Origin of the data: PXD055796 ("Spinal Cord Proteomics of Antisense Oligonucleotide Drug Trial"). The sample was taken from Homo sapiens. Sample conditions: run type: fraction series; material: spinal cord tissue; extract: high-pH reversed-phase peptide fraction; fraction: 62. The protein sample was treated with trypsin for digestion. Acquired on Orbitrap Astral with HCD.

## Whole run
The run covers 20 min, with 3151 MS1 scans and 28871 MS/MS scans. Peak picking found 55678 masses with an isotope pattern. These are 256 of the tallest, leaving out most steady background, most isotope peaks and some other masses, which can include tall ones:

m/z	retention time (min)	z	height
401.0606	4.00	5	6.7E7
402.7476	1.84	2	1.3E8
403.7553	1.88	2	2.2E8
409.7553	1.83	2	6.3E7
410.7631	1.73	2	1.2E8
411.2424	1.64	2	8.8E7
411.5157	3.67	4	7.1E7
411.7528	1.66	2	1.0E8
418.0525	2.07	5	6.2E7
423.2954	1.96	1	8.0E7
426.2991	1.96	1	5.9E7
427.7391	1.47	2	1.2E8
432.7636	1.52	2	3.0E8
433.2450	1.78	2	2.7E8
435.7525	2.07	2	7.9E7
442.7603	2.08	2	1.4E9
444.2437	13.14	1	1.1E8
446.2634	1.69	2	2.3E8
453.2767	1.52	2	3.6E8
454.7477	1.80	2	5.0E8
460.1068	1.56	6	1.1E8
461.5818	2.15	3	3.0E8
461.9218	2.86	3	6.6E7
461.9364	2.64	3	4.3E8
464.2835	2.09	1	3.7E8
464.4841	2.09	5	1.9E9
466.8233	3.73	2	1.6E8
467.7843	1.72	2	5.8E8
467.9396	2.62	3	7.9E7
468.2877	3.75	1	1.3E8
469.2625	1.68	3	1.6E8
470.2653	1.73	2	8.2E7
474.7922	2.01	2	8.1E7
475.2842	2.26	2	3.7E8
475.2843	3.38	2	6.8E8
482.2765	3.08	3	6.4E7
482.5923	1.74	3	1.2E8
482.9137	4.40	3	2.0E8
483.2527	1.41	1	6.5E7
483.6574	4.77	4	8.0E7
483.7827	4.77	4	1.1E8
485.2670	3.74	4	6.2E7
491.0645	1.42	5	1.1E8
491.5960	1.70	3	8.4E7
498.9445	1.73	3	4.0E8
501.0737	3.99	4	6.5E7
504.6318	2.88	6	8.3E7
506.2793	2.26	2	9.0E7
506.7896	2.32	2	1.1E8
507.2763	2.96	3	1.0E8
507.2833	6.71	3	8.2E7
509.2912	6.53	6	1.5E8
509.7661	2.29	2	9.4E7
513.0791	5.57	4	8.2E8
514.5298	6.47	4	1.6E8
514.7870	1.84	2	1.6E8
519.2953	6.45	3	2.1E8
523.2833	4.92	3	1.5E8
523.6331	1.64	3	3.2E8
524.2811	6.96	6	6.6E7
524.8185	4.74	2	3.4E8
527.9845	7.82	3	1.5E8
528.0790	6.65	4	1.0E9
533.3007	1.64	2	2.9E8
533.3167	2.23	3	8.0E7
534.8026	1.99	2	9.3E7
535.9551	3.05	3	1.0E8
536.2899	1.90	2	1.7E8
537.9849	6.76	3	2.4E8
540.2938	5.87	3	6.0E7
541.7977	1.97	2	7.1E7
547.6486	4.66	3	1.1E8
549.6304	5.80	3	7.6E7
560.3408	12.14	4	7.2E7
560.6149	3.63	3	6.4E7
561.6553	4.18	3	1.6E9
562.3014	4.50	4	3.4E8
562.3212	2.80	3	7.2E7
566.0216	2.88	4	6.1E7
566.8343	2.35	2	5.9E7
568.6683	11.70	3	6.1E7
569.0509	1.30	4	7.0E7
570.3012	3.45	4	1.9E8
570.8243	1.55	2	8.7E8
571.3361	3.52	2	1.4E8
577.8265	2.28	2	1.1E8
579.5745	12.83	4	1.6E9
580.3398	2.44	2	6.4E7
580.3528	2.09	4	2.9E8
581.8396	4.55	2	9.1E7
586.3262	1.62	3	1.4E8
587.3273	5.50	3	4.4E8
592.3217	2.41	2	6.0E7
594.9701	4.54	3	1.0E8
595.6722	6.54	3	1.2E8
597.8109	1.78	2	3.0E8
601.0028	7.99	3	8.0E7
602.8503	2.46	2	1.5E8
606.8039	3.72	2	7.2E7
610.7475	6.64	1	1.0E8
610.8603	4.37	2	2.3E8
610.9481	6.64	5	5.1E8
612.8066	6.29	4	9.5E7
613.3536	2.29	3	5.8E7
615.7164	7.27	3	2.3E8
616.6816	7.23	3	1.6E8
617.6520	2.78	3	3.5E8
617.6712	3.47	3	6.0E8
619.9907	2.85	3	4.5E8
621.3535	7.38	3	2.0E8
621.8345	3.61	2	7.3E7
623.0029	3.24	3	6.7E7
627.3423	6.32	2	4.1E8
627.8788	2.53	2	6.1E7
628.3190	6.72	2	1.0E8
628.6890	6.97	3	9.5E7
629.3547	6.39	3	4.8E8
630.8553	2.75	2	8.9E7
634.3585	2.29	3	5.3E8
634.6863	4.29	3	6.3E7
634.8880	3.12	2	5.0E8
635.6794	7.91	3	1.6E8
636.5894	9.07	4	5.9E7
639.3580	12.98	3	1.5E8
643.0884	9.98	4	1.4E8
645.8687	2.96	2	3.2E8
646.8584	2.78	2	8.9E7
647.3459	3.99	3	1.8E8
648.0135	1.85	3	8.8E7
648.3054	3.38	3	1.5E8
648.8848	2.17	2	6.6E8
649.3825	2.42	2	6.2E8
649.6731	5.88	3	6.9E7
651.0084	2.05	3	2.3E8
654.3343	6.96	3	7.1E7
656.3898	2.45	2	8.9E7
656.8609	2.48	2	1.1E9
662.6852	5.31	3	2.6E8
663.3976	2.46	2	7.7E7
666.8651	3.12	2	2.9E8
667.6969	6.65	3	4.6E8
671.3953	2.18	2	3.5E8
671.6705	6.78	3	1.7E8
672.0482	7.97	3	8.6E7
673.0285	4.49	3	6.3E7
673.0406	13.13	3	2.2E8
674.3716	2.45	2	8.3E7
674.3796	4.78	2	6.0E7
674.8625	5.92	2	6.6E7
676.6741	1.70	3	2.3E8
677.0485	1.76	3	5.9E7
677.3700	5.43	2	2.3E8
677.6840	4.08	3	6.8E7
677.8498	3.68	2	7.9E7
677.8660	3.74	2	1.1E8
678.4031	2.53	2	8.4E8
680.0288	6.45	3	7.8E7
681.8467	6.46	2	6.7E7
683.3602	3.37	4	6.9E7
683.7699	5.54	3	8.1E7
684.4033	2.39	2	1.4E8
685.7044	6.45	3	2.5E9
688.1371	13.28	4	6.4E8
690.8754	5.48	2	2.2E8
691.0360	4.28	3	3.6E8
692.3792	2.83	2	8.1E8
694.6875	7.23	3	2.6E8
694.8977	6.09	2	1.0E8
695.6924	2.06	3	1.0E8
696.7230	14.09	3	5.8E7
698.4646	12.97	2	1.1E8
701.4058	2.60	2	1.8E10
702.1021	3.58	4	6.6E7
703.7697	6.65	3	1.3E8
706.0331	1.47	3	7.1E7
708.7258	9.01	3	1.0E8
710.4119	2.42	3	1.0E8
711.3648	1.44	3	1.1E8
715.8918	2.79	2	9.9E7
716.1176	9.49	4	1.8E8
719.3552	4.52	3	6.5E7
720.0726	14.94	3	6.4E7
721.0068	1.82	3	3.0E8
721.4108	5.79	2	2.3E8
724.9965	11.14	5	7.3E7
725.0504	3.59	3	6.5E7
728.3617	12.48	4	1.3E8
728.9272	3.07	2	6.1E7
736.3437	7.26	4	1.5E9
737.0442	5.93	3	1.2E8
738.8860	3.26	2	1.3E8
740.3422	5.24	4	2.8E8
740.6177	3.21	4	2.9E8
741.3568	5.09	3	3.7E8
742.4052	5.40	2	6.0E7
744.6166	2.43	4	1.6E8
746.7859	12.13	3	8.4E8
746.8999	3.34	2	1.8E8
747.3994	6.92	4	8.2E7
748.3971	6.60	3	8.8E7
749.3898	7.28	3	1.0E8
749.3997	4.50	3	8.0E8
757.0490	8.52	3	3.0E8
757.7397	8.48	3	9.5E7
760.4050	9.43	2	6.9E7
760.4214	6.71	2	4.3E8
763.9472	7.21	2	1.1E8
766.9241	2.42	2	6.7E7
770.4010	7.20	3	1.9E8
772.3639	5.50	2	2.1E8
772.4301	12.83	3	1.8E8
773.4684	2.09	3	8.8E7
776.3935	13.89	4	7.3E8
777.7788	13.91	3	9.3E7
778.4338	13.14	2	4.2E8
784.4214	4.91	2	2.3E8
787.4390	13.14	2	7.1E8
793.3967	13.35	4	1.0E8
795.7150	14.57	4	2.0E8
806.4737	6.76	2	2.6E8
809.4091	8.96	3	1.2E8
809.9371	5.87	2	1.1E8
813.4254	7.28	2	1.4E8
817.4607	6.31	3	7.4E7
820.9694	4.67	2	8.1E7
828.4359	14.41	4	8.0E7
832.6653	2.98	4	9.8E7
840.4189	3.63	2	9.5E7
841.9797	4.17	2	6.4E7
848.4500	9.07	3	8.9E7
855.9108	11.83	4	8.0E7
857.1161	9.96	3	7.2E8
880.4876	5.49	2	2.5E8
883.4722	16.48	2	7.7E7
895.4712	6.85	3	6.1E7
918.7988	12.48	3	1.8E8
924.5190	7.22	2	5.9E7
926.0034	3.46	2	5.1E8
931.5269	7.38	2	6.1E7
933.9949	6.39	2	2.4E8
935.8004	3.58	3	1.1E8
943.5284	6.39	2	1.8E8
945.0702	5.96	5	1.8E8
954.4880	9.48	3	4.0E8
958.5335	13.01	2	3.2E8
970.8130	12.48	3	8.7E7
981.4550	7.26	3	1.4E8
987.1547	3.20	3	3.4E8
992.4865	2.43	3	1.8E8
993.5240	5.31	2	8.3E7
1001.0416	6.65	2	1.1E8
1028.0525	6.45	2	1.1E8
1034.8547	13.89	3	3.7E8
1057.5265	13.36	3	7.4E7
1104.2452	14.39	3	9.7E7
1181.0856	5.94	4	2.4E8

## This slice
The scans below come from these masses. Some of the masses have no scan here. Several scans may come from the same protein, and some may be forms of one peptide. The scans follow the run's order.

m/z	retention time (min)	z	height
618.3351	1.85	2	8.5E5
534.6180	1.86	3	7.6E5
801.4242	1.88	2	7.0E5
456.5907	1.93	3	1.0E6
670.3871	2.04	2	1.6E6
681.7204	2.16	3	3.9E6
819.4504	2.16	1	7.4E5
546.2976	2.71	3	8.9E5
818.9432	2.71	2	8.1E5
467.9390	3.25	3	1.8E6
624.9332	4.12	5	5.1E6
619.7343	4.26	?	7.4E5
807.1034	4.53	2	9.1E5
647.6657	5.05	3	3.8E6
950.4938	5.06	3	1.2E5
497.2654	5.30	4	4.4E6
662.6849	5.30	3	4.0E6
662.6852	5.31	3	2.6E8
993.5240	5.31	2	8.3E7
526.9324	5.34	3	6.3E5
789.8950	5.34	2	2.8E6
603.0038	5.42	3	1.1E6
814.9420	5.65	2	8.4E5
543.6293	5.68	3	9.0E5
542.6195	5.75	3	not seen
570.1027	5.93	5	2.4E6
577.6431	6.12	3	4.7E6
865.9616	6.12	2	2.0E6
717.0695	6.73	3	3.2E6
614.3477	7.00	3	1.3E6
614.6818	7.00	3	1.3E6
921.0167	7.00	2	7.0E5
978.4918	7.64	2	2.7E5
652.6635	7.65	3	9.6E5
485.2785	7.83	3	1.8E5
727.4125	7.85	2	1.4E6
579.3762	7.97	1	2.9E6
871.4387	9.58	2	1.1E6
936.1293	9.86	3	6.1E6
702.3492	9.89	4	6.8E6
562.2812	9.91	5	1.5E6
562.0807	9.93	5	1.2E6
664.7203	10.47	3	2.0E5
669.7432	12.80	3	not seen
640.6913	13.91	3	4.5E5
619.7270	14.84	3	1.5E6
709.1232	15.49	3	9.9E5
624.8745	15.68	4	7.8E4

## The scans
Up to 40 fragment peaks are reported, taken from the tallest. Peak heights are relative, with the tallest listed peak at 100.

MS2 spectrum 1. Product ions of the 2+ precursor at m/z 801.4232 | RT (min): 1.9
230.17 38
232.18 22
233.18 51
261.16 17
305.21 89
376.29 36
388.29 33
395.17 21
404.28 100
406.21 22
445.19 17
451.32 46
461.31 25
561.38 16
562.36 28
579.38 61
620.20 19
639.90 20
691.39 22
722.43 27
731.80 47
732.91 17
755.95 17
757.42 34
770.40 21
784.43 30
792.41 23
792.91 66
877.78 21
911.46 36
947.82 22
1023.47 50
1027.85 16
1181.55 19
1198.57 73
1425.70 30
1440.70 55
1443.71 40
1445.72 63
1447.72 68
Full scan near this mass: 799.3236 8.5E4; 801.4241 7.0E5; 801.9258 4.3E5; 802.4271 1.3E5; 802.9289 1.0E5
Explained peaks: tag ion 305.21; a1 376.29; b1 404.28; y1 451.32; b2 461.31; b3 562.36; y2 579.38; b4 691.39; parent-H2O++ 792.41; parent-NH3++ 792.91; y5 911.46; b7 1023.47; y8-NH3 1181.55; y8 1198.57
Leading candidate: [+304.2071]-VGTEC[+57.0215]GN[+0.9840]QK[+304.2071]
How sure: firm
Protein: Filamin-A (FLNA, P21333)

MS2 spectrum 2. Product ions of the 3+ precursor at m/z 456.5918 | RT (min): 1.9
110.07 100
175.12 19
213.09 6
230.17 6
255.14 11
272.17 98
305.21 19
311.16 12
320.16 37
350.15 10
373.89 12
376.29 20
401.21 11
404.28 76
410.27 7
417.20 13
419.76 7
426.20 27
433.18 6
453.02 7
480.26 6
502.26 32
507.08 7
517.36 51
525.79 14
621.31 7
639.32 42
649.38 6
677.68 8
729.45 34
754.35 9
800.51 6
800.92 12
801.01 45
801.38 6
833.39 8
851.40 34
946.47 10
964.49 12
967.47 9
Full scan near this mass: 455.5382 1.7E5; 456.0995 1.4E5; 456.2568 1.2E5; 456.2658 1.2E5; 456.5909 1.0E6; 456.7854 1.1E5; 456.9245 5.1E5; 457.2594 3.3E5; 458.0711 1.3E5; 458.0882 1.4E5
Explained peaks: imm(H) 110.07; y1 175.12; internal PD 213.09; y2-NH3 255.14; y2 272.17; tag ion 305.21; y5-H2O++ 311.16; y5++ 320.16; internal PDH 350.15; a1 376.29; y3 401.21; b1 404.28; y7-H2O++ 417.20; y7++ 426.20; y4 502.26; b2 517.36; y5-H2O 621.31; y5 639.32; b4 729.45; y6 754.35; y7-H2O 833.39; y7 851.40; y8-H2O 946.47; y8 964.49
Leading candidate: [+304.2071]-VLPDHTEPR
How sure: firm
Protein: Cytochrome P450 4F2 (CYP4F2, P78329) (or a close relative)

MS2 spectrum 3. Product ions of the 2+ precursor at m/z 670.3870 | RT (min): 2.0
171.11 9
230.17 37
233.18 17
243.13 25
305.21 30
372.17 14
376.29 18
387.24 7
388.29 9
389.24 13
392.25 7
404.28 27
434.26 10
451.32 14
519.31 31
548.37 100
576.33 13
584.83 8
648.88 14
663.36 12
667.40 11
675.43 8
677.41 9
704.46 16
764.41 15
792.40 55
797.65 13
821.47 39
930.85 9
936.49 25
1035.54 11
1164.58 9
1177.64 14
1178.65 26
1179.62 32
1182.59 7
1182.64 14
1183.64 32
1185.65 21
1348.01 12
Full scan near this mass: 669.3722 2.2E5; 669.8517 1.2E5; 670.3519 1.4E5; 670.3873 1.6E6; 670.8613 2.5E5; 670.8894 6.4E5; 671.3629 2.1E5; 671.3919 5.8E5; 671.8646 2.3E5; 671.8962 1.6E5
Explained peaks: tag ion 305.21; a1 376.29; b1 404.28; y1 451.32; y2 548.37; b3 576.33; b4 663.36; y3 677.41; a5 764.41; b5 792.40; y5 821.47; y6 936.49
Leading candidate: [+304.2071]-VDGSEPK[+304.2071]
How sure: firm
Protein: Lysine--tRNA ligase (KARS1, Q15046)

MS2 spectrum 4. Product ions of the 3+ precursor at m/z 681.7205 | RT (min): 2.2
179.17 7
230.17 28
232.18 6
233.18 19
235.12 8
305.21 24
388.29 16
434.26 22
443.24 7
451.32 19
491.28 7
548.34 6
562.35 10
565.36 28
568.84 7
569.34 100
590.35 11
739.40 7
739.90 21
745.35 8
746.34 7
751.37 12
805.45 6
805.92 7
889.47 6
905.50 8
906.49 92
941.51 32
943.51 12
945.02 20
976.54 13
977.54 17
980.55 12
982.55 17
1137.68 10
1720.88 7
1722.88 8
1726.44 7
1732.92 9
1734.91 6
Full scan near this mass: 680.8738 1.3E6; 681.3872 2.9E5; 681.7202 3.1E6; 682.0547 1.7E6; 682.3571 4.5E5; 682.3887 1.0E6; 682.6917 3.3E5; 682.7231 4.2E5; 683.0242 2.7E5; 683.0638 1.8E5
Explained peaks: tag ion 305.21; b1 434.26; y1 451.32; b2 491.28; y2-NH3 548.34; a3 562.35; y2 565.36; b5++ 569.34; b3 590.35; b8++ 739.90; y9++ 805.45; y5-NH3 889.47; y5 906.49; b5 1137.68
Leading candidate: [+304.2071]-EGVK[+304.2071]DPEDNK[+304.2071]
How sure: firm
Protein: Intermembrane lipid transfer protein VPS13A (VPS13A, Q96RL7)

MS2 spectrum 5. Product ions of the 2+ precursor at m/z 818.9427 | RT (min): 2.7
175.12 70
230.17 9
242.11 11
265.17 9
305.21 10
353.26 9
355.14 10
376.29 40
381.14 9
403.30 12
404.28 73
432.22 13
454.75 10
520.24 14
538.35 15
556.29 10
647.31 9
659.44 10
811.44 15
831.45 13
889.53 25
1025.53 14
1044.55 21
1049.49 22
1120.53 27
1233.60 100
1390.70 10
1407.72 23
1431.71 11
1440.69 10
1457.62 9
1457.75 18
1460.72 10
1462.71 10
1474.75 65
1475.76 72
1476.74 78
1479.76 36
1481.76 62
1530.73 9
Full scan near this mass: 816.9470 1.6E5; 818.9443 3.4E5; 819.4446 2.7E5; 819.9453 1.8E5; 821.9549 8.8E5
Explained peaks: y1 175.12; tag ion 305.21; a1 376.29; b1 404.28; y3 432.22; y5 647.31; b4 659.44; b6 889.53; y9 1049.49; y10 1120.53; y11 1233.60
Leading candidate: [+304.2071]-VLAAETTSQQER
How sure: firm
Protein: Paralemmin-1 (PALM, O75781)

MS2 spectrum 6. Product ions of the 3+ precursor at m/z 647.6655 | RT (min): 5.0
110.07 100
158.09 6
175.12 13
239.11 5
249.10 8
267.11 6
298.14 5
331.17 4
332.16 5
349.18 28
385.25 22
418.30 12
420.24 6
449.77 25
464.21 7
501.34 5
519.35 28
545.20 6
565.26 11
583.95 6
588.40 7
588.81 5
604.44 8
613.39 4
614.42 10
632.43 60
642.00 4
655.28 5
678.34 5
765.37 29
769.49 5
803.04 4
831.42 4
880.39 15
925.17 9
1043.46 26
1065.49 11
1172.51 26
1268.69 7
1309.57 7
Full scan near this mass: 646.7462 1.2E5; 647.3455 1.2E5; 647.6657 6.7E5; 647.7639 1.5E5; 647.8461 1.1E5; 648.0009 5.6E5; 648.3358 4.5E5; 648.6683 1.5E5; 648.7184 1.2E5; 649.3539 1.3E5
Explained peaks: imm(H) 110.07; y1-NH3 158.09; y1 175.12; internal HE-CO 239.11; internal HE-H2O 249.10; internal HE 267.11; y3-H2O 331.17; y3-NH3 332.16; y3 349.18; b4++ 385.25; b1 418.30; b5++ 449.77; y4 464.21; b2-H2O 501.34; b2 519.35; internal HEYD 545.20; y5 565.26; b7++ 588.81; a3 604.44; b3-H2O 614.42; b3 632.43; parent-NH3+++ 642.00; y11++ 655.28; y6 678.34; y7 765.37; b4 769.49; b12-H2O++ 831.42; y8 880.39; y9 1043.46; y10 1172.51; y11 1309.57
Leading candidate: [+304.2071]-ITIHEYDSITDSSR
How sure: firm
Protein: Inositol 1,4,5-trisphosphate-gated calcium channel ITPR2 (ITPR2, Q14571)

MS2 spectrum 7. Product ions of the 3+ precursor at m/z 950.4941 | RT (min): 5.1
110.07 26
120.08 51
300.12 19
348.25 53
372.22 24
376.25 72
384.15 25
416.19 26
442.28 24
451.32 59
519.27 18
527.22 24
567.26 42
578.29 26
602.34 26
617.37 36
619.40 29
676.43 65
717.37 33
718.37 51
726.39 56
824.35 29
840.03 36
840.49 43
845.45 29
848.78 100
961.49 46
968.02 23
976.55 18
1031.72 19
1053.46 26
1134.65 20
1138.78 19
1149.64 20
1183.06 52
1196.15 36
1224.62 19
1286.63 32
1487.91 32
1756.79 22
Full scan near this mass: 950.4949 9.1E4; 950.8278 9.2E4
Explained peaks: imm(H) 110.07; a1 348.25; b1 376.25; y1 451.32; b3 602.34; y3 619.40; y4 676.43; b4 717.37; b4 M+1 718.37; b6 845.45; y6 976.55; b10 1224.62
Leading candidate: [+304.2071]-APEDAGPQPGSYEIRHYGPAK[+304.2071] with an M+1 precursor
How sure: tentative
Could also be: [+304.2071]-APEDAGPQ[+0.9840]PGSYEIRHYGPAK[+304.2071] - speculative
The extra dalton could be deamidation or an isotope peak.
Protein: Heme-binding protein 2 (HEBP2, Q9Y5Z4)

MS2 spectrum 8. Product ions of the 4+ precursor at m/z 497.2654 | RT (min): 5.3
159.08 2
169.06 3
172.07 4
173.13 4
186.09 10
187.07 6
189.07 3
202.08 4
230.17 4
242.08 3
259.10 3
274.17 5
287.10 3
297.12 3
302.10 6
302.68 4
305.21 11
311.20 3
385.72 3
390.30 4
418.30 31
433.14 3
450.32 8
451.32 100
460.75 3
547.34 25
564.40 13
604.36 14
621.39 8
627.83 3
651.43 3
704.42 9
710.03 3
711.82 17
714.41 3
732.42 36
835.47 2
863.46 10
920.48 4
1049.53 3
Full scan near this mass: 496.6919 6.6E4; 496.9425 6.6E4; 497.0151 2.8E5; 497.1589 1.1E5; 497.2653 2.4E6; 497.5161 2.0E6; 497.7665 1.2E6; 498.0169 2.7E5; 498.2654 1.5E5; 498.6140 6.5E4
Explained peaks: internal EG-CO 159.08; internal EG-H2O 169.06; internal GN 172.07; internal GQ 186.09; internal EG 187.07; internal MG 189.07; internal NS 202.08; internal GNS 259.10; internal DGN 287.10; internal GED 302.10; tag ion 305.21; a1 390.30; b1 418.30; internal MGED 433.14; y1 451.32; b2 547.34; y2 564.40; b3 604.36; y3 651.43; a4 704.42; b4-H2O 714.41; b4 732.42; b5 863.46; b6 920.48; b7 1049.53
Leading candidate: [+304.2071]-LEGQMGEDGNSIK[+304.2071]
How sure: firm
Protein: Neural cell adhesion molecule 1 (NCAM1, P13591)

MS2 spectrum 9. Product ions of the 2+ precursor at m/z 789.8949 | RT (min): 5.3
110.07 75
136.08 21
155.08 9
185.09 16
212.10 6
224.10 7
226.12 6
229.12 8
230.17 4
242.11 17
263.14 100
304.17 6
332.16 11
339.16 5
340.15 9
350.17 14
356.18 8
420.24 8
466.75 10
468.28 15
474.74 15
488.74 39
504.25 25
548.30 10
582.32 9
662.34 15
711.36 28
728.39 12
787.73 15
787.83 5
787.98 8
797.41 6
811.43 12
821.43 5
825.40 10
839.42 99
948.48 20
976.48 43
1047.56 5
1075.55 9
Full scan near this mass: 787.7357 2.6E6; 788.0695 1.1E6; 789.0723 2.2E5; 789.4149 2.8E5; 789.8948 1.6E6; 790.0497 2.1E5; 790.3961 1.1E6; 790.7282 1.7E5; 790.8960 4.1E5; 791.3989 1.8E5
Explained peaks: imm(H) 110.07; imm(Y) 136.08; internal PG 155.08; internal SP 185.09; internal PGS-H2O 224.10; internal PGS 242.11; y2 263.14; y3-H2O 332.16; internal PGSP 339.16; y3 350.17; b1 468.28; b5++ 488.74; y5 504.25; b2 582.32; b3 711.36; a4 811.43; b4 839.42; a5 948.48; b5 976.48; a6 1047.56; b6 1075.55
Leading candidate: [+304.2071]-YNEQHVPGSPF
How sure: firm
Protein: Filamin-A (FLNA, P21333)

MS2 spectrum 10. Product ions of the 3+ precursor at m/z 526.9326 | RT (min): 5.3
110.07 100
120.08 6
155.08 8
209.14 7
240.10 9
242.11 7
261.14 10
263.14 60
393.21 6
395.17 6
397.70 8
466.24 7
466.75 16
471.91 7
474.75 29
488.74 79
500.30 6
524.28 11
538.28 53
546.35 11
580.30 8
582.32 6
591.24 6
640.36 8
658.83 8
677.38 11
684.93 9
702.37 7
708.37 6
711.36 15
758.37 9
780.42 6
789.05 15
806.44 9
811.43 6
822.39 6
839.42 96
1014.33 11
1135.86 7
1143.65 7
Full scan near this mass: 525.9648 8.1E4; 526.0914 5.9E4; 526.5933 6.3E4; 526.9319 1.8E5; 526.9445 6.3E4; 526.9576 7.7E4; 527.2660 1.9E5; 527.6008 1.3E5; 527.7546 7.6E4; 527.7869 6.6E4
The same neutral mass as scan 9, in a different charge state and at about the same time. Recurring here: scan 9's b2, b3, b4, b5++ and y2.
Explained peaks: imm(H) 110.07; imm(F) 120.08; internal PG 155.08; internal PGS 242.11; y2 263.14; internal EQH 395.17; b5++ 488.74; b6++ 538.28; b2 582.32; b9++ 658.83; b3 711.36; b4-NH3 822.39; b4 839.42
Leading candidate: [+304.2071]-YNEQHVPGSPF
How sure: firm
Protein: Filamin-A (FLNA, P21333)

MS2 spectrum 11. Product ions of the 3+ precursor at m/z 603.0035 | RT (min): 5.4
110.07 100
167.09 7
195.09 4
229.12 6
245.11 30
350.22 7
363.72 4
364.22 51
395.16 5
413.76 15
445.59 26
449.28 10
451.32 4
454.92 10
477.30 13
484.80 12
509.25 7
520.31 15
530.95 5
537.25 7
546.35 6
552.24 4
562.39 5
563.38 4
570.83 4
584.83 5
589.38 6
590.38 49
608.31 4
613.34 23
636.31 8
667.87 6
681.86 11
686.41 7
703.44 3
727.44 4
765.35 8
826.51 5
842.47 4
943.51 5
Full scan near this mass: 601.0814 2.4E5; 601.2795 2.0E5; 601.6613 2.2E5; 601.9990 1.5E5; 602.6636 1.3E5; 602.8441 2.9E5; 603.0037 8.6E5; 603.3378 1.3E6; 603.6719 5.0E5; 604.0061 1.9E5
Explained peaks: imm(H) 110.07; internal GH-CO 167.09; internal GH 195.09; internal VE 229.12; b4++ 364.22; internal AEGH 395.16; b5++ 413.76; b6++ 449.28; b2 477.30; b7++ 484.80; b8++ 520.31; a3 562.39; b9++ 584.83; b3 590.38; b10++ 613.34; b4 727.44; b5 826.51
Leading candidate: [+304.2071]-TALHVAAAEGHVEVV
How sure: firm
Protein: Glutaminase kidney isoform, mitochondrial (GLS, O94925)

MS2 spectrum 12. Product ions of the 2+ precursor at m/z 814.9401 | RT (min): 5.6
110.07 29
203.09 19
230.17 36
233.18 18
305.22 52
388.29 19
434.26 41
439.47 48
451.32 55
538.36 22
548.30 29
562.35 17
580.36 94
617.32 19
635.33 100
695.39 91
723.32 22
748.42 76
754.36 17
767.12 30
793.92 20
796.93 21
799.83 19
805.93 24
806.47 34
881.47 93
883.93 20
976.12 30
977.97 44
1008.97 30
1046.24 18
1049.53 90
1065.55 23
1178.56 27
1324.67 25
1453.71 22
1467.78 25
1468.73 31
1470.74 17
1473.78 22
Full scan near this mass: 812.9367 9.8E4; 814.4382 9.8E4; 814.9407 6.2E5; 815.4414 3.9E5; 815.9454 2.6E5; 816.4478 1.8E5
Explained peaks: tag ion 305.22; b1 434.26; y1 451.32; b2 548.30; y2-H2O 562.35; y2 580.36; b3-H2O 617.32; b3 635.33; y3 695.39; b4 748.42; parent-H2O++ 805.93; y4 881.47; b6 1049.53; b7 1178.56
Leading candidate: [+304.2071]-ENSIWDEK[+304.2071]
How sure: firm
Protein: 1-phosphatidylinositol 4,5-bisphosphate phosphodiesterase gamma-2 (PLCG2, P16885)

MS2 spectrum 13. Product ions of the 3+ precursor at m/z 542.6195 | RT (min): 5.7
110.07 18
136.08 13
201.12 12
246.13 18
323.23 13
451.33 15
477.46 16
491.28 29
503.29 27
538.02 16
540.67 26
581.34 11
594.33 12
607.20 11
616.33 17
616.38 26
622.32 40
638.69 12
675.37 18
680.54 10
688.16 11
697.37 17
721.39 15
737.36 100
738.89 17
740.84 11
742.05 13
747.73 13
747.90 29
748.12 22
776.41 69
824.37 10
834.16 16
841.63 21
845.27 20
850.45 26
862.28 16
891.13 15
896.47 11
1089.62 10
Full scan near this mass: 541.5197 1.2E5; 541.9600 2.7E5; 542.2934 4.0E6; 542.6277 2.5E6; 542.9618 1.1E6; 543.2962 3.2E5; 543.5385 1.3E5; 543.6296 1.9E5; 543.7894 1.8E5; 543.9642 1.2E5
Explained peaks: y4 503.29; y5 616.38; b4 737.36; y6 776.41; b5 850.45
Leading candidate: [+304.2071]-TSEDIC[+57.0215]LQLSR
How sure: good
Protein: Motile sperm domain-containing protein 2 (MOSPD2, Q8NHP6)

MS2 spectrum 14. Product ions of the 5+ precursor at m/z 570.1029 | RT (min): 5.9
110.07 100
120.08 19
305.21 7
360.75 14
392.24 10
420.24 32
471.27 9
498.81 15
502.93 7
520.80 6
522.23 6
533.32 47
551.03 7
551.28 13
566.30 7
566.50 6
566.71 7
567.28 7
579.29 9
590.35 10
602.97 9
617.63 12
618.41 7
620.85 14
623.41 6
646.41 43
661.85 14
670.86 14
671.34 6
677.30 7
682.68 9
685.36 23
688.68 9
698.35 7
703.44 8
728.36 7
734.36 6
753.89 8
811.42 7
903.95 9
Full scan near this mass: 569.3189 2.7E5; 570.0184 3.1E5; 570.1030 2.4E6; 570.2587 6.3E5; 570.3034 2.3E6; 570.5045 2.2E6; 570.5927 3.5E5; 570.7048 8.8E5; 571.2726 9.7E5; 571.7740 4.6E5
Explained peaks: imm(H) 110.07; imm(F) 120.08; tag ion 305.21; y3++ 360.75; b4++ 392.24; b1 420.24; b6++ 471.27; y5++ 498.81; y9+++ 502.93; b7++ 520.80; b2 533.32; parent-H2O^5 566.50; parent-H2O^5 M+1 566.71; b13+++ 579.29; y12+++ 602.97; b14+++ 617.63; a3 618.41; y7++ 620.85; b3 646.41; b10-H2O++ 661.85; b10++ 670.86; y8++ 685.36; y15+++ 688.68; y16+++ 734.36; y9++ 753.89; y10++ 811.42; y12++ 903.95
Leading candidate: [+304.2071]-DLIHTGVANDHEEDFELRK[+304.2071]
How sure: firm
Protein: Transportin-3 (TNPO3, Q9Y5L0)

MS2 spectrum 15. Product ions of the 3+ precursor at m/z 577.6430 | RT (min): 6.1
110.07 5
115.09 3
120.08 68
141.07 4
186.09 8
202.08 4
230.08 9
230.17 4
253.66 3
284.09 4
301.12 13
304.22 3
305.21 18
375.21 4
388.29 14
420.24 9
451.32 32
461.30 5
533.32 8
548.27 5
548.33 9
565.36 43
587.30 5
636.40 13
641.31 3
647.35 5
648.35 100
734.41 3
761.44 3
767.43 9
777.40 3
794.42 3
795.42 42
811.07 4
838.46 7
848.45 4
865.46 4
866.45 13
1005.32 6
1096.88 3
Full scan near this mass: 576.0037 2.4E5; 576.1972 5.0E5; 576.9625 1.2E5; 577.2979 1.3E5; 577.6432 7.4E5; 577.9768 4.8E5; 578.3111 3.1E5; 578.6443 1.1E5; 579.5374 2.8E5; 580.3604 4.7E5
Explained peaks: imm(F) 120.08; internal AN 186.09; internal ND-CO 202.08; internal ND 230.08; internal AND 301.12; tag ion 305.21; b1 420.24; y1 451.32; b2 533.32; y2-NH3 548.33; y2 565.36; y3 636.40; b3 648.35; b4 795.42; a5 838.46; b5-H2O 848.45; b5 866.45
Leading candidate: [+304.2071]-DLDFANDANK[+304.2071]
How sure: firm
Protein: Inositol 1,4,5-trisphosphate-gated calcium channel ITPR2 (ITPR2, Q14571)

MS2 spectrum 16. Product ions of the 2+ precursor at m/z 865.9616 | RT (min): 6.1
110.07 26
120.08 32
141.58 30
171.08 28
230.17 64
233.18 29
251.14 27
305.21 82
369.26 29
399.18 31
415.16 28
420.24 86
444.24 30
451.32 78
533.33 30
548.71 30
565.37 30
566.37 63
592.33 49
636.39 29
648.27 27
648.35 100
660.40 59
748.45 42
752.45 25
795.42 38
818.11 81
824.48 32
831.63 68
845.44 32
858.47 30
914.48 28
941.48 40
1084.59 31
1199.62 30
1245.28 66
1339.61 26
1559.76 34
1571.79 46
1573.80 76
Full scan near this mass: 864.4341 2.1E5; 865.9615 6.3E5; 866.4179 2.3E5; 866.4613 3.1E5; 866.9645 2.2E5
Same neutral mass as scan 15, at another charge and at about the same time. Shared peaks include scan 15's b1, b2, b3, b4, y1, y2 and y3.
Explained peaks: imm(F) 120.08; tag ion 305.21; internal NDAN 415.16; b1 420.24; y1 451.32; b2 533.33; y2 565.37; y3 636.39; b3 648.35; b4 795.42
Leading candidate: [+304.2071]-DLDFANDANK[+304.2071]
How sure: firm
Protein: Inositol 1,4,5-trisphosphate-gated calcium channel ITPR2 (ITPR2, Q14571)

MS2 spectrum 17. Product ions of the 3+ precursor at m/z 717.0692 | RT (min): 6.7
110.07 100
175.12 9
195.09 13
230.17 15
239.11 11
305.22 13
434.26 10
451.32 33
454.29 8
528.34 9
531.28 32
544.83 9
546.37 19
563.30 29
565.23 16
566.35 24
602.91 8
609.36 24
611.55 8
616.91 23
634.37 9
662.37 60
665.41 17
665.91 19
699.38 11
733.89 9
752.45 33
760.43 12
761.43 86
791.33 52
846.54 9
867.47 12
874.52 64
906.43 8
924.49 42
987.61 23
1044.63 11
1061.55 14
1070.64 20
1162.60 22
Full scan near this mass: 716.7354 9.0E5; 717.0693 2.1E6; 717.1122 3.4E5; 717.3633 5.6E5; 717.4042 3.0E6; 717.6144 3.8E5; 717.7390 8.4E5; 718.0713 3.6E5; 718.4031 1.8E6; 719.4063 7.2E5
Explained peaks: imm(H) 110.07; internal HG 195.09; internal TH 239.11; tag ion 305.22; b1 434.26; y1 451.32; y7++ 531.28; b2 563.30; y2 566.35; a3 634.37; b3 662.37; y3 665.41; b10++ 699.38; b11-H2O++ 733.89; y4 752.45; b4 761.43; y5 867.47; b5 874.52; y6 924.49; b6 987.61; y7 1061.55; b7-H2O 1070.64; y8 1162.60
Leading candidate: [+304.2071]-EEVVLLTHGDSVDK[+304.2071]
How sure: firm
Protein: GMP synthase [glutamine-hydrolyzing] (GMPS, P49915)

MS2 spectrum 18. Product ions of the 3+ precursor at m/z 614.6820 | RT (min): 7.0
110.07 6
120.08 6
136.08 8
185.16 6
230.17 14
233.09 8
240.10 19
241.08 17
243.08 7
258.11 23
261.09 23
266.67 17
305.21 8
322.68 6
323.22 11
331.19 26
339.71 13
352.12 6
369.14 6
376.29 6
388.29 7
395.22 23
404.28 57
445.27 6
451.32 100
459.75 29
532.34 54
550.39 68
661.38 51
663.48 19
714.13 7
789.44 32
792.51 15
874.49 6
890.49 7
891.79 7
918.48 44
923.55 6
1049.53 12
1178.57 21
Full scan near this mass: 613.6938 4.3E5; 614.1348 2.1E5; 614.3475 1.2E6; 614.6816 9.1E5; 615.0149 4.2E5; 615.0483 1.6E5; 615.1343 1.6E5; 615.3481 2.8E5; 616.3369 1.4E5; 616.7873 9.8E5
Explained peaks: internal EM-CO 233.09; internal QE-H2O 240.10; internal EM-H2O 243.08; internal QE 258.11; internal EM 261.09; tag ion 305.21; a1 376.29; b1 404.28; y1 451.32; b2 532.34; y2 550.39; b3 661.38; y3 663.48; b4 789.44; y4 792.51; a5 890.49; b5 918.48; y5 923.55; b6 1049.53; b7 1178.57
Leading candidate: [+304.2071]-VQEQEMELVK[+304.2071] with an M+1 precursor
How sure: firm
Protein: Echinoderm microtubule-associated protein-like 3 (EML3, Q32P44)

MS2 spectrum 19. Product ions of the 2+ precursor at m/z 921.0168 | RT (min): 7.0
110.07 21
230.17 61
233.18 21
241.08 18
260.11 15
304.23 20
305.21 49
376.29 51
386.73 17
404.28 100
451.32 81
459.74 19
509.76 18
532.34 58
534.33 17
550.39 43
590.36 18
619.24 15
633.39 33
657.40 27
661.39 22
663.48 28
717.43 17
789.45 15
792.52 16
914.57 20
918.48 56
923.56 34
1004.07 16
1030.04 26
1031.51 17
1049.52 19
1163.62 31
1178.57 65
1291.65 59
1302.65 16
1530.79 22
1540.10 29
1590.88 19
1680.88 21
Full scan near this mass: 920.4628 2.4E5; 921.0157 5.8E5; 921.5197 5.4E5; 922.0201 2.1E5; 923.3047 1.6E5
Explained peaks: tag ion 305.21; a1 376.29; b1 404.28; y1 451.32; b2 532.34; y2 550.39; a3 633.39; b3 661.39; y3 663.48; b4 789.45; y4 792.52; b5 918.48; y5 923.56; b6-H2O 1031.51; b6 1049.52; y7-NH3 1163.62; b7 1178.57; b8 1291.65
Leading candidate: [+304.2071]-VQEQEMELVK[+304.2071]
How sure: firm
Protein: Echinoderm microtubule-associated protein-like 3 (EML3, Q32P44)

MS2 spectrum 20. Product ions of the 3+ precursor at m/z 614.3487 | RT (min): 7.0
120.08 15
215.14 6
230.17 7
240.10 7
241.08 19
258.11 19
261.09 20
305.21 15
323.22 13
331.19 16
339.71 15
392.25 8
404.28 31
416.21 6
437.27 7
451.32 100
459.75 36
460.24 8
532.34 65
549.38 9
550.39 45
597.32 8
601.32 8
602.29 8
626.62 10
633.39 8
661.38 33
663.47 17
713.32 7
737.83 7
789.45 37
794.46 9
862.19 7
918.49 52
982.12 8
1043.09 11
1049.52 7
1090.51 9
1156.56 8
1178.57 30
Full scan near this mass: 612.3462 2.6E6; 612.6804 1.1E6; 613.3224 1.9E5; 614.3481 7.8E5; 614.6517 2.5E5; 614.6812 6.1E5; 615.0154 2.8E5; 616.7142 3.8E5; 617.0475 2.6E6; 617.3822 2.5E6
The same neutral mass as scan 19, in a different charge state and at about the same time. Shared peaks include that scan's b2, b3, b5, b6, b7, y1, y2 and y3.
Explained peaks: internal QE-H2O 240.10; internal QE 258.11; internal EM 261.09; tag ion 305.21; b1 404.28; y1 451.32; b2 532.34; y2 550.39; a3 633.39; b3 661.38; y3 663.47; b5 918.49; b6 1049.52; b7 1178.57
Leading candidate: [+304.2071]-VQEQEMELVK[+304.2071]
How sure: firm
Protein: Echinoderm microtubule-associated protein-like 3 (EML3, Q32P44)

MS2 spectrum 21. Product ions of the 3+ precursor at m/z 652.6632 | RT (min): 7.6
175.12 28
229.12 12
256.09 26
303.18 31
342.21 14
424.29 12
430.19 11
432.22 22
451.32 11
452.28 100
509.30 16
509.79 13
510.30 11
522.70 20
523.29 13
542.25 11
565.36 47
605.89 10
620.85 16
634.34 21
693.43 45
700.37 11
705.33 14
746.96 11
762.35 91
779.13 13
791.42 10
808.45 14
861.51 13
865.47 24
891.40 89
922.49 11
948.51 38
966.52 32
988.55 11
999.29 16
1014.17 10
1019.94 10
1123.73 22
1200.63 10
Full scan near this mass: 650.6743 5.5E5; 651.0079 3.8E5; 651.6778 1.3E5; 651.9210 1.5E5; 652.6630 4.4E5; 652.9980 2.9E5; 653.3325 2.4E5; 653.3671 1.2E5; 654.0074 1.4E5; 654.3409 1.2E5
Explained peaks: y1 175.12; y2 303.18; a1 424.29; y3 432.22; b1 452.28; b2 565.36; b3 693.43; y5 705.33; y6 762.35; b4-NH3 791.42; b4 808.45; b5 865.47; y7 891.40; b6-H2O 948.51; b6 966.52
Leading candidate: [+304.2071]-FLQDGTVEGC[+57.0215]LEQR
How sure: firm
Protein: C2 domain-containing protein 5 (C2CD5, Q86YS7)

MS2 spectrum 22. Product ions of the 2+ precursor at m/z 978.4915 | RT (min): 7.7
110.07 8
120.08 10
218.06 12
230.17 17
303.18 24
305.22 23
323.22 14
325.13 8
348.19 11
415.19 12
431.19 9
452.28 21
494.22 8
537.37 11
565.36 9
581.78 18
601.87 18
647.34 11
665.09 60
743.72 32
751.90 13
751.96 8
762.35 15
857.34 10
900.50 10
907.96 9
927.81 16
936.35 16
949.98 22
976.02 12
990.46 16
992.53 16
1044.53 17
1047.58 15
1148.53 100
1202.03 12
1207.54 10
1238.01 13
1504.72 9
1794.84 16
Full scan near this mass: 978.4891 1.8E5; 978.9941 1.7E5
Same neutral mass as scan 21, in a different charge state and at about the same time. The peaks in common include that scan's b1, b2, y2 and y6.
Explained peaks: imm(F) 120.08; y2 303.18; y3-NH3 415.19; b1 452.28; a2 537.37; b2 565.36; y6 762.35; y8 990.46; b7-H2O 1047.58; y10 1148.53; y13 1504.72
Leading candidate: [+304.2071]-FLQDGTVEGC[+57.0215]LEQR
How sure: good
Protein: C2 domain-containing protein 5 (C2CD5, Q86YS7)

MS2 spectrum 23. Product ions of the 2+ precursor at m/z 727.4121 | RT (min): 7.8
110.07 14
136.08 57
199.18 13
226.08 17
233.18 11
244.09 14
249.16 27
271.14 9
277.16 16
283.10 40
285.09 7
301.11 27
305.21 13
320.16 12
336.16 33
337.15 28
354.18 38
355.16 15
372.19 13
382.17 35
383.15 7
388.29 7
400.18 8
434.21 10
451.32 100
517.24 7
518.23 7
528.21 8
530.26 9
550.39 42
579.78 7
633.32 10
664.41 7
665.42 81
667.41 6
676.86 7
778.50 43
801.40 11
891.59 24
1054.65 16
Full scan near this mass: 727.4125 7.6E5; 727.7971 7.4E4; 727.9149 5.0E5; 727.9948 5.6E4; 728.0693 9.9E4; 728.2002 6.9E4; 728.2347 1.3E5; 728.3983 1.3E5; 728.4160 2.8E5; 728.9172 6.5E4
Explained peaks: imm(Y) 136.08; b2-H2O 226.08; b2 244.09; internal YL-CO 249.16; internal NGV 271.14; internal YL 277.16; b3-H2O 283.10; b3 301.11; tag ion 305.21; internal GVY 320.16; a4 372.19; b4-H2O 382.17; b4-NH3 383.15; b4 400.18; y1 451.32; y2 550.39; y3 665.42; y4 778.50; y5 891.59; y6 1054.65
Leading candidate: ENGVYLIDVK[+304.2071]
How sure: firm
Protein: Filamin-A (FLNA, P21333)

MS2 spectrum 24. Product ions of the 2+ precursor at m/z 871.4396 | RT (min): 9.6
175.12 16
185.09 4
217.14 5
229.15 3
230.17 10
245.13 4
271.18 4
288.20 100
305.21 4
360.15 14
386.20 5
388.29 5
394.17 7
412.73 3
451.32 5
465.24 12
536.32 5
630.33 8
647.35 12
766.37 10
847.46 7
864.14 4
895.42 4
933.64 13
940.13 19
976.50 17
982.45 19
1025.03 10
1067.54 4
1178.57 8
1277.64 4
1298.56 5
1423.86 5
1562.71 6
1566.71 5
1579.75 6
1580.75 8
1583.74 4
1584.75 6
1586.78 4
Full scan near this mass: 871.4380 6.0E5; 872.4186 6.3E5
Explained peaks: y1 175.12; y2-NH3 271.18; y2 288.20; tag ion 305.21; internal PFD 360.15; y3-NH3 386.20; b1 465.24; a2 536.32; y5-NH3 630.33; y5 647.35; b4 766.37; y7 847.46; b5 895.42; y8 976.50; b6 982.45; y10 1178.57; y11 1277.64
Leading candidate: [+304.2071]-C[+57.0215]VSDESLPFDLR
How sure: firm
Protein: Inositol 1,4,5-trisphosphate-gated calcium channel ITPR2 (ITPR2, Q14571)

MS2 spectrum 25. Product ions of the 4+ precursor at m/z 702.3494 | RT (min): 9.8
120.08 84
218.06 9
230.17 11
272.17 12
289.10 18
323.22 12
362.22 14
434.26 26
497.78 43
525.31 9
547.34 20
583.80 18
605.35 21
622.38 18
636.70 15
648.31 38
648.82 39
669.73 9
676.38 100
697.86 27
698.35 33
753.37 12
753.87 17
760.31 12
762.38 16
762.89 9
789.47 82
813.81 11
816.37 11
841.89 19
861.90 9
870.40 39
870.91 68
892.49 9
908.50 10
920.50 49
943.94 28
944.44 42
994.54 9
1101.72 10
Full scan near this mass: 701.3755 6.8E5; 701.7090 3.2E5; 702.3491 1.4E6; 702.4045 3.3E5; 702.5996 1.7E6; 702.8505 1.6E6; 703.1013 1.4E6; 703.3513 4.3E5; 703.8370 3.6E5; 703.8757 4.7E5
Explained peaks: imm(F) 120.08; internal GC[+57.0215] 218.06; y2 272.17; internal C[+57.0215]Q 289.10; y6++ 362.22; b1 434.26; y9++ 497.78; b2 547.34; y11++ 583.80; y5-NH3 605.35; y5 622.38; y12++ 648.31; y12++ M+1 648.82; b3 676.38; y13++ 697.86; y13++ M+1 698.35; y14-NH3++ 753.37; y14-NH3++ M+1 753.87; b4 789.47; y15++ 841.89; y16-NH3++ 861.90; y16++ 870.40; y16++ M+1 870.91; b5 920.50; y17++ 943.94; y17++ M+1 944.44; y9 994.54
Leading candidate: [+304.2071]-ELELMFGC[+57.0215]QVEGDAAETPPRPR
How sure: firm
Protein: Dual specificity mitogen-activated protein kinase kinase 1 (MAP2K1, Q02750)

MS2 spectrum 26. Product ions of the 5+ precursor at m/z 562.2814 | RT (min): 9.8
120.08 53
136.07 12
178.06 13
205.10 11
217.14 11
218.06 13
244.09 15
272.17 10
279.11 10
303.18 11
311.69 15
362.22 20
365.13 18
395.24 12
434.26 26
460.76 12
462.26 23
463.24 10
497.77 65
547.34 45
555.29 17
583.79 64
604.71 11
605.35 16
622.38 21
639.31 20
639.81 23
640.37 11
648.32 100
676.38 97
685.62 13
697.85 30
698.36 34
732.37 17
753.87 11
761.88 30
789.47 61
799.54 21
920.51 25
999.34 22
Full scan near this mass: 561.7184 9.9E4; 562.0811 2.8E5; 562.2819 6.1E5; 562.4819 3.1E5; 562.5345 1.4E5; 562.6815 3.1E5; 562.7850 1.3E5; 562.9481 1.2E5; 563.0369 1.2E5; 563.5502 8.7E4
Explained peaks: imm(F) 120.08; internal FG 205.10; internal GC[+57.0215] 218.06; internal GDA 244.09; y2 272.17; internal MF 279.11; y5-NH3++ 303.18; y5++ 311.69; y6++ 362.22; internal FGC[+57.0215] 365.13; b1 434.26; y8++ 462.26; y9++ 497.77; b2 547.34; y10++ 555.29; y11++ 583.79; y5-NH3 605.35; y5 622.38; y12-H2O++ 639.31; y12-NH3++ 639.81; y12++ 648.32; b3 676.38; y13++ 697.85; y13++ M+1 698.36; y14++ 761.88; b4 789.47; b5 920.51
Leading candidate: [+304.2071]-ELELMFGC[+57.0215]QVEGDAAETPPRPR with an M+1 precursor
How sure: firm
Protein: Dual specificity mitogen-activated protein kinase kinase 1 (MAP2K1, Q02750)

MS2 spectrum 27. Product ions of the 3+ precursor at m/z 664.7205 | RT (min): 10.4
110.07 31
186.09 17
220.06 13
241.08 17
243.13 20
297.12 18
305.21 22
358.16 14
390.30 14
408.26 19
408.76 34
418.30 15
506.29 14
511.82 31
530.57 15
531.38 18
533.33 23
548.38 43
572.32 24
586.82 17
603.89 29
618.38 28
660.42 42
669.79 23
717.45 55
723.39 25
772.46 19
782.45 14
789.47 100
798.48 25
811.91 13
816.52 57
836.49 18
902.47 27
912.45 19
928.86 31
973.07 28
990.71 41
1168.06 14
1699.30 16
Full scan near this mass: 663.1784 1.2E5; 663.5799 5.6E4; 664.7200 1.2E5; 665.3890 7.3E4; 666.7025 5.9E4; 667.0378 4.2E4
Explained peaks: tag ion 305.21; y2 548.38; b3 618.38; b4 717.45; b5 816.52
Leading candidate: [+304.2071]-AELVVIEDAAEPK[+304.2071]
How sure: fair
Protein: Paralemmin-1 (PALM, O75781), if the peptide is right

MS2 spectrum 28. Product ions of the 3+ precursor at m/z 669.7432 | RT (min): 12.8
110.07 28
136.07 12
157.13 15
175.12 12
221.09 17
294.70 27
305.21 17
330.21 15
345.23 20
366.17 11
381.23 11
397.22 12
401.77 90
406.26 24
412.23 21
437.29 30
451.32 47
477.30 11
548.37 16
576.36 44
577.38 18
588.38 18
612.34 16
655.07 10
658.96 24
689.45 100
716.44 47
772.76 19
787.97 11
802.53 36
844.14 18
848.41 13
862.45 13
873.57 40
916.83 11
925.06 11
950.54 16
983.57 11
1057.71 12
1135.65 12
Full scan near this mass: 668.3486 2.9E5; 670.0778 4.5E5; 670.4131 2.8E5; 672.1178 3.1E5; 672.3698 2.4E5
Explained peaks: imm(H) 110.07; imm(Y) 136.07; internal YG 221.09; y2++ 294.70; tag ion 305.21; y3++ 330.21; b1 406.26; y1 451.32; b2 477.30; a3 548.37; b3 576.36; y2 588.38; b4 689.45; y4 716.44; b5 802.53; b6 873.57; y6 950.54
Leading candidate: [+304.2071]-TAVLLALAAYGAHK[+304.2071]
How sure: firm
Protein: ATP-binding cassette sub-family D member 1 (ABCD1, P33897)

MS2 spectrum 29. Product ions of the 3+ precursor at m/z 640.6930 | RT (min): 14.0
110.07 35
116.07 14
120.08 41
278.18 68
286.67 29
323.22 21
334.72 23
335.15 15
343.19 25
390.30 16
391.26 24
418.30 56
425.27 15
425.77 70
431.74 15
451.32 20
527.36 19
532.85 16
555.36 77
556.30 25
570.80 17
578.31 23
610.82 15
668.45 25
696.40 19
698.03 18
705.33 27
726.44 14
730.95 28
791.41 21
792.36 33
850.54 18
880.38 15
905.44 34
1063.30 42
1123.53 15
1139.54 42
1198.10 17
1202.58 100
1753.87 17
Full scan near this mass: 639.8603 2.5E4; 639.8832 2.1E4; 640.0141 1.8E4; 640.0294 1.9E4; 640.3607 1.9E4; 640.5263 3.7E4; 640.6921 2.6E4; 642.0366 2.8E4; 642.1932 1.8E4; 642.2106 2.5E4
Explained peaks: imm(H) 110.07; imm(F) 120.08; b2++ 278.18; b3++ 334.72; y2 335.15; a1 390.30; b4++ 391.26; b1 418.30; b5-H2O++ 425.77; a2 527.36; b2 555.36; b3 668.45; y6 705.33; y7 792.36; b5-H2O 850.54; y8 905.44; y10 1139.54
Leading candidate: [+304.2071]-IHILSFLSGLAEC[+57.0215]R
How sure: firm
Protein: Stonin-2 (STON2, Q8WXE9)

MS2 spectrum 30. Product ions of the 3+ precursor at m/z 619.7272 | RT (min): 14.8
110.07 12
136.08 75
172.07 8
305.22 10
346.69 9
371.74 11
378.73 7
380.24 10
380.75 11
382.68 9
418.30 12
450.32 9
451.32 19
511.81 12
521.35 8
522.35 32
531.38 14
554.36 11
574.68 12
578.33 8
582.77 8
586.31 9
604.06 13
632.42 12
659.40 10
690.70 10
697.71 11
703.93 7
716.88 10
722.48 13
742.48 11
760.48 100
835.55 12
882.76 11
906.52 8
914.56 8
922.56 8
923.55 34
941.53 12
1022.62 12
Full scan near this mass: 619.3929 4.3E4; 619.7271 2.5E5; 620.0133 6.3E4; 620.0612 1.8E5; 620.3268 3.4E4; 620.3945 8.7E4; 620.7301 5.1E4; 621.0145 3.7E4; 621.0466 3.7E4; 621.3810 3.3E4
Explained peaks: imm(Y) 136.08; b1 418.30; y1 451.32; y2 522.35; b2 531.38; b3 632.42; y4 722.48; b4-H2O 742.48; b4 760.48; y5 835.55; b5-NH3 906.52; b5 923.55; b6 1022.62
Leading candidate: [+304.2071]-LLTQYVLSLAK[+304.2071]
How sure: firm
Protein: AP-3 complex subunit beta-2 (AP3B2, Q13367)

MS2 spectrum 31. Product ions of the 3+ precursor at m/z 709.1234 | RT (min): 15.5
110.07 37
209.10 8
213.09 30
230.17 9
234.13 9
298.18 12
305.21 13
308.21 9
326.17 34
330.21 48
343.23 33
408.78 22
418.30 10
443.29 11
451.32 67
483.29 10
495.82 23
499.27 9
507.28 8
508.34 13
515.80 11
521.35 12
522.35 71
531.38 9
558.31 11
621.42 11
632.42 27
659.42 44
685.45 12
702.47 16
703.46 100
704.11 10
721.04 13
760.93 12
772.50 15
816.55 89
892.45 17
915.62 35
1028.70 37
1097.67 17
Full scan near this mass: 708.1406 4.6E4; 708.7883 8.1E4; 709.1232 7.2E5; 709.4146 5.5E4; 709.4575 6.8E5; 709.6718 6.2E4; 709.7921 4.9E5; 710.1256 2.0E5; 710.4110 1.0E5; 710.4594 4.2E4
Explained peaks: imm(H) 110.07; internal HA 209.10; internal PD 213.09; tag ion 305.21; internal LPD 326.17; y3++ 330.21; b1 418.30; y5++ 443.29; y1 451.32; y2 522.35; b2 531.38; b3 632.42; y3 659.42; b4-H2O 685.45; b4 703.46; y4 772.50; b5 816.55; b6 915.62; b7 1028.70; y7 1097.67
Leading candidate: [+304.2071]-LLTALVLPDLLHAK[+304.2071]
How sure: firm
Protein: Diacylglycerol kinase theta (DGKQ, P52824)

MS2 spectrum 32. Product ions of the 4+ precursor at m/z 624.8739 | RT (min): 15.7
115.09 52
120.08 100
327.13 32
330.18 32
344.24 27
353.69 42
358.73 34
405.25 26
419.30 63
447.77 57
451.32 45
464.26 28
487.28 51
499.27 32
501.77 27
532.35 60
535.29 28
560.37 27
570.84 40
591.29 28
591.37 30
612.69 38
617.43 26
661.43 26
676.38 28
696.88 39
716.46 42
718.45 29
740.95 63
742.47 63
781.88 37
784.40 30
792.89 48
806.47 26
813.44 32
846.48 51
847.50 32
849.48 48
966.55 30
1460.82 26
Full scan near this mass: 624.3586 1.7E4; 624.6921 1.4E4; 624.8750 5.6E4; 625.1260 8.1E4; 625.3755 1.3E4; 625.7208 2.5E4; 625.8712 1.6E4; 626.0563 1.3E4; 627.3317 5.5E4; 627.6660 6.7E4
Explained peaks: imm(F) 120.08; y1 451.32; b2 532.35; a3 617.43; b4 716.46; y5-NH3 849.48
Leading candidate: [+304.2071]-INLAVANTGILVFQGFT[-18.0106]K[+304.2071]
How sure: speculative
Could also be: [+304.2071]-INLAVANT[-18.0106]GILVFQGFTK[+304.2071] - speculative
Too few site-determining ions to place the modification firmly.
Protein: FERM, ARHGEF and pleckstrin domain-containing protein 1 (FARP1, Q9Y4F1), if the peptide is right

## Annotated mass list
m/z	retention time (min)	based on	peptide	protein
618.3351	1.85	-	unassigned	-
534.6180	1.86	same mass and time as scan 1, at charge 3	[+304.2071]-VGTEC[+57.0215]GN[+0.9840]QK[+304.2071]	FLNA
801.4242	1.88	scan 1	[+304.2071]-VGTEC[+57.0215]GN[+0.9840]QK[+304.2071]	FLNA
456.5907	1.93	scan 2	[+304.2071]-VLPDHTEPR	CYP4F2 (or a close relative)
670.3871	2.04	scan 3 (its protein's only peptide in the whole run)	[+304.2071]-VDGSEPK[+304.2071]	KARS1 (rests on one peptide)
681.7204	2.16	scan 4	[+304.2071]-EGVK[+304.2071]DPEDNK[+304.2071]	VPS13A
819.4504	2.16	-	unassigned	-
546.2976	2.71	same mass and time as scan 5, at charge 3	[+304.2071]-VLAAETTSQQER	PALM
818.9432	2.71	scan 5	[+304.2071]-VLAAETTSQQER	PALM
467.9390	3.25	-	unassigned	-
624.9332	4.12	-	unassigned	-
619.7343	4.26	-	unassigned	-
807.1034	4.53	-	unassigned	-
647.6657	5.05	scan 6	[+304.2071]-ITIHEYDSITDSSR	ITPR2
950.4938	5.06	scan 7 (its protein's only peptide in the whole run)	[+304.2071]-APEDAGPQPGSYEIRHYGPAK[+304.2071] with an M+1 precursor (uncertain)	HEBP2 (rests on one peptide)
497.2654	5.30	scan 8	[+304.2071]-LEGQMGEDGNSIK[+304.2071]	NCAM1
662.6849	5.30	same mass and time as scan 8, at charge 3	[+304.2071]-LEGQMGEDGNSIK[+304.2071]	NCAM1
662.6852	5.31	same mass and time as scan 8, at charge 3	[+304.2071]-LEGQMGEDGNSIK[+304.2071]	NCAM1
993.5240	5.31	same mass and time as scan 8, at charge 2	[+304.2071]-LEGQMGEDGNSIK[+304.2071]	NCAM1
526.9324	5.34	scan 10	[+304.2071]-YNEQHVPGSPF	FLNA
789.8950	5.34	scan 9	[+304.2071]-YNEQHVPGSPF	FLNA
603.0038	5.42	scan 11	[+304.2071]-TALHVAAAEGHVEVV	GLS
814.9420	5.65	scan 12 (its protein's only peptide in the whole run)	[+304.2071]-ENSIWDEK[+304.2071]	PLCG2 (rests on one peptide)
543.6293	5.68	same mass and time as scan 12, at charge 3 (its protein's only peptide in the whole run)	[+304.2071]-ENSIWDEK[+304.2071]	PLCG2 (rests on one peptide)
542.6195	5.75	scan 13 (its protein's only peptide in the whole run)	[+304.2071]-TSEDIC[+57.0215]LQLSR	MOSPD2 (rests on one peptide)
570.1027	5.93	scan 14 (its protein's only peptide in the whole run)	[+304.2071]-DLIHTGVANDHEEDFELRK[+304.2071]	TNPO3 (rests on one peptide)
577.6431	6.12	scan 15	[+304.2071]-DLDFANDANK[+304.2071]	ITPR2
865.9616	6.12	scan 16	[+304.2071]-DLDFANDANK[+304.2071]	ITPR2
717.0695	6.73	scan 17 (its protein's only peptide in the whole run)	[+304.2071]-EEVVLLTHGDSVDK[+304.2071]	GMPS (rests on one peptide)
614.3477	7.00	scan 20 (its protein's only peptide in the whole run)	[+304.2071]-VQEQEMELVK[+304.2071]	EML3 (rests on one peptide)
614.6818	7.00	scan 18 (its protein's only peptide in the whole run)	[+304.2071]-VQEQEMELVK[+304.2071] with an M+1 precursor	EML3 (rests on one peptide)
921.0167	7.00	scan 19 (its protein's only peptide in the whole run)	[+304.2071]-VQEQEMELVK[+304.2071]	EML3 (rests on one peptide)
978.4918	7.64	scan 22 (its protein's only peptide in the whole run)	[+304.2071]-FLQDGTVEGC[+57.0215]LEQR	C2CD5 (rests on one peptide)
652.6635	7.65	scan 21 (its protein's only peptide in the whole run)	[+304.2071]-FLQDGTVEGC[+57.0215]LEQR	C2CD5 (rests on one peptide)
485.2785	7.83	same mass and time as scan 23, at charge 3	ENGVYLIDVK[+304.2071]	FLNA
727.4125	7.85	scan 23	ENGVYLIDVK[+304.2071]	FLNA
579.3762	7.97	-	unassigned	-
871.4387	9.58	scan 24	[+304.2071]-C[+57.0215]VSDESLPFDLR	ITPR2
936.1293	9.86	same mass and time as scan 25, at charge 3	[+304.2071]-ELELMFGC[+57.0215]QVEGDAAETPPRPR	MAP2K1
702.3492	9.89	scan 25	[+304.2071]-ELELMFGC[+57.0215]QVEGDAAETPPRPR	MAP2K1
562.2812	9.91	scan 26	[+304.2071]-ELELMFGC[+57.0215]QVEGDAAETPPRPR with an M+1 precursor	MAP2K1
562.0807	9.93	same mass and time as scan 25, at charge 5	[+304.2071]-ELELMFGC[+57.0215]QVEGDAAETPPRPR	MAP2K1
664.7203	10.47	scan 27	[+304.2071]-AELVVIEDAAEPK[+304.2071] (uncertain)	PALM, if the peptide is right
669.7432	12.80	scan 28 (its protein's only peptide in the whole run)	[+304.2071]-TAVLLALAAYGAHK[+304.2071]	ABCD1 (rests on one peptide)
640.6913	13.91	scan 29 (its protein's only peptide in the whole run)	[+304.2071]-IHILSFLSGLAEC[+57.0215]R	STON2 (rests on one peptide)
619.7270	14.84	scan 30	[+304.2071]-LLTQYVLSLAK[+304.2071]	AP3B2
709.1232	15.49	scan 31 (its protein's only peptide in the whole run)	[+304.2071]-LLTALVLPDLLHAK[+304.2071]	DGKQ (rests on one peptide)
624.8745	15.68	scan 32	[+304.2071]-INLAVANTGILVFQGFT[-18.0106]K[+304.2071] (only a guess)	FARP1, if the peptide is right

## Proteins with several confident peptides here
- Scans 1, 9, 10 and 23: 3 peptides of Filamin-A (FLNA, P21333). These scans cover residues 570-578, 1938-1948 and 2396-2405 of its 2647 residues.
- Scans 6, 15, 16 and 24: 3 peptides of Inositol 1,4,5-trisphosphate-gated calcium channel ITPR2 (ITPR2, Q14571). These scans cover residues 441-450, 764-775 and 811-824 of its 2701 residues.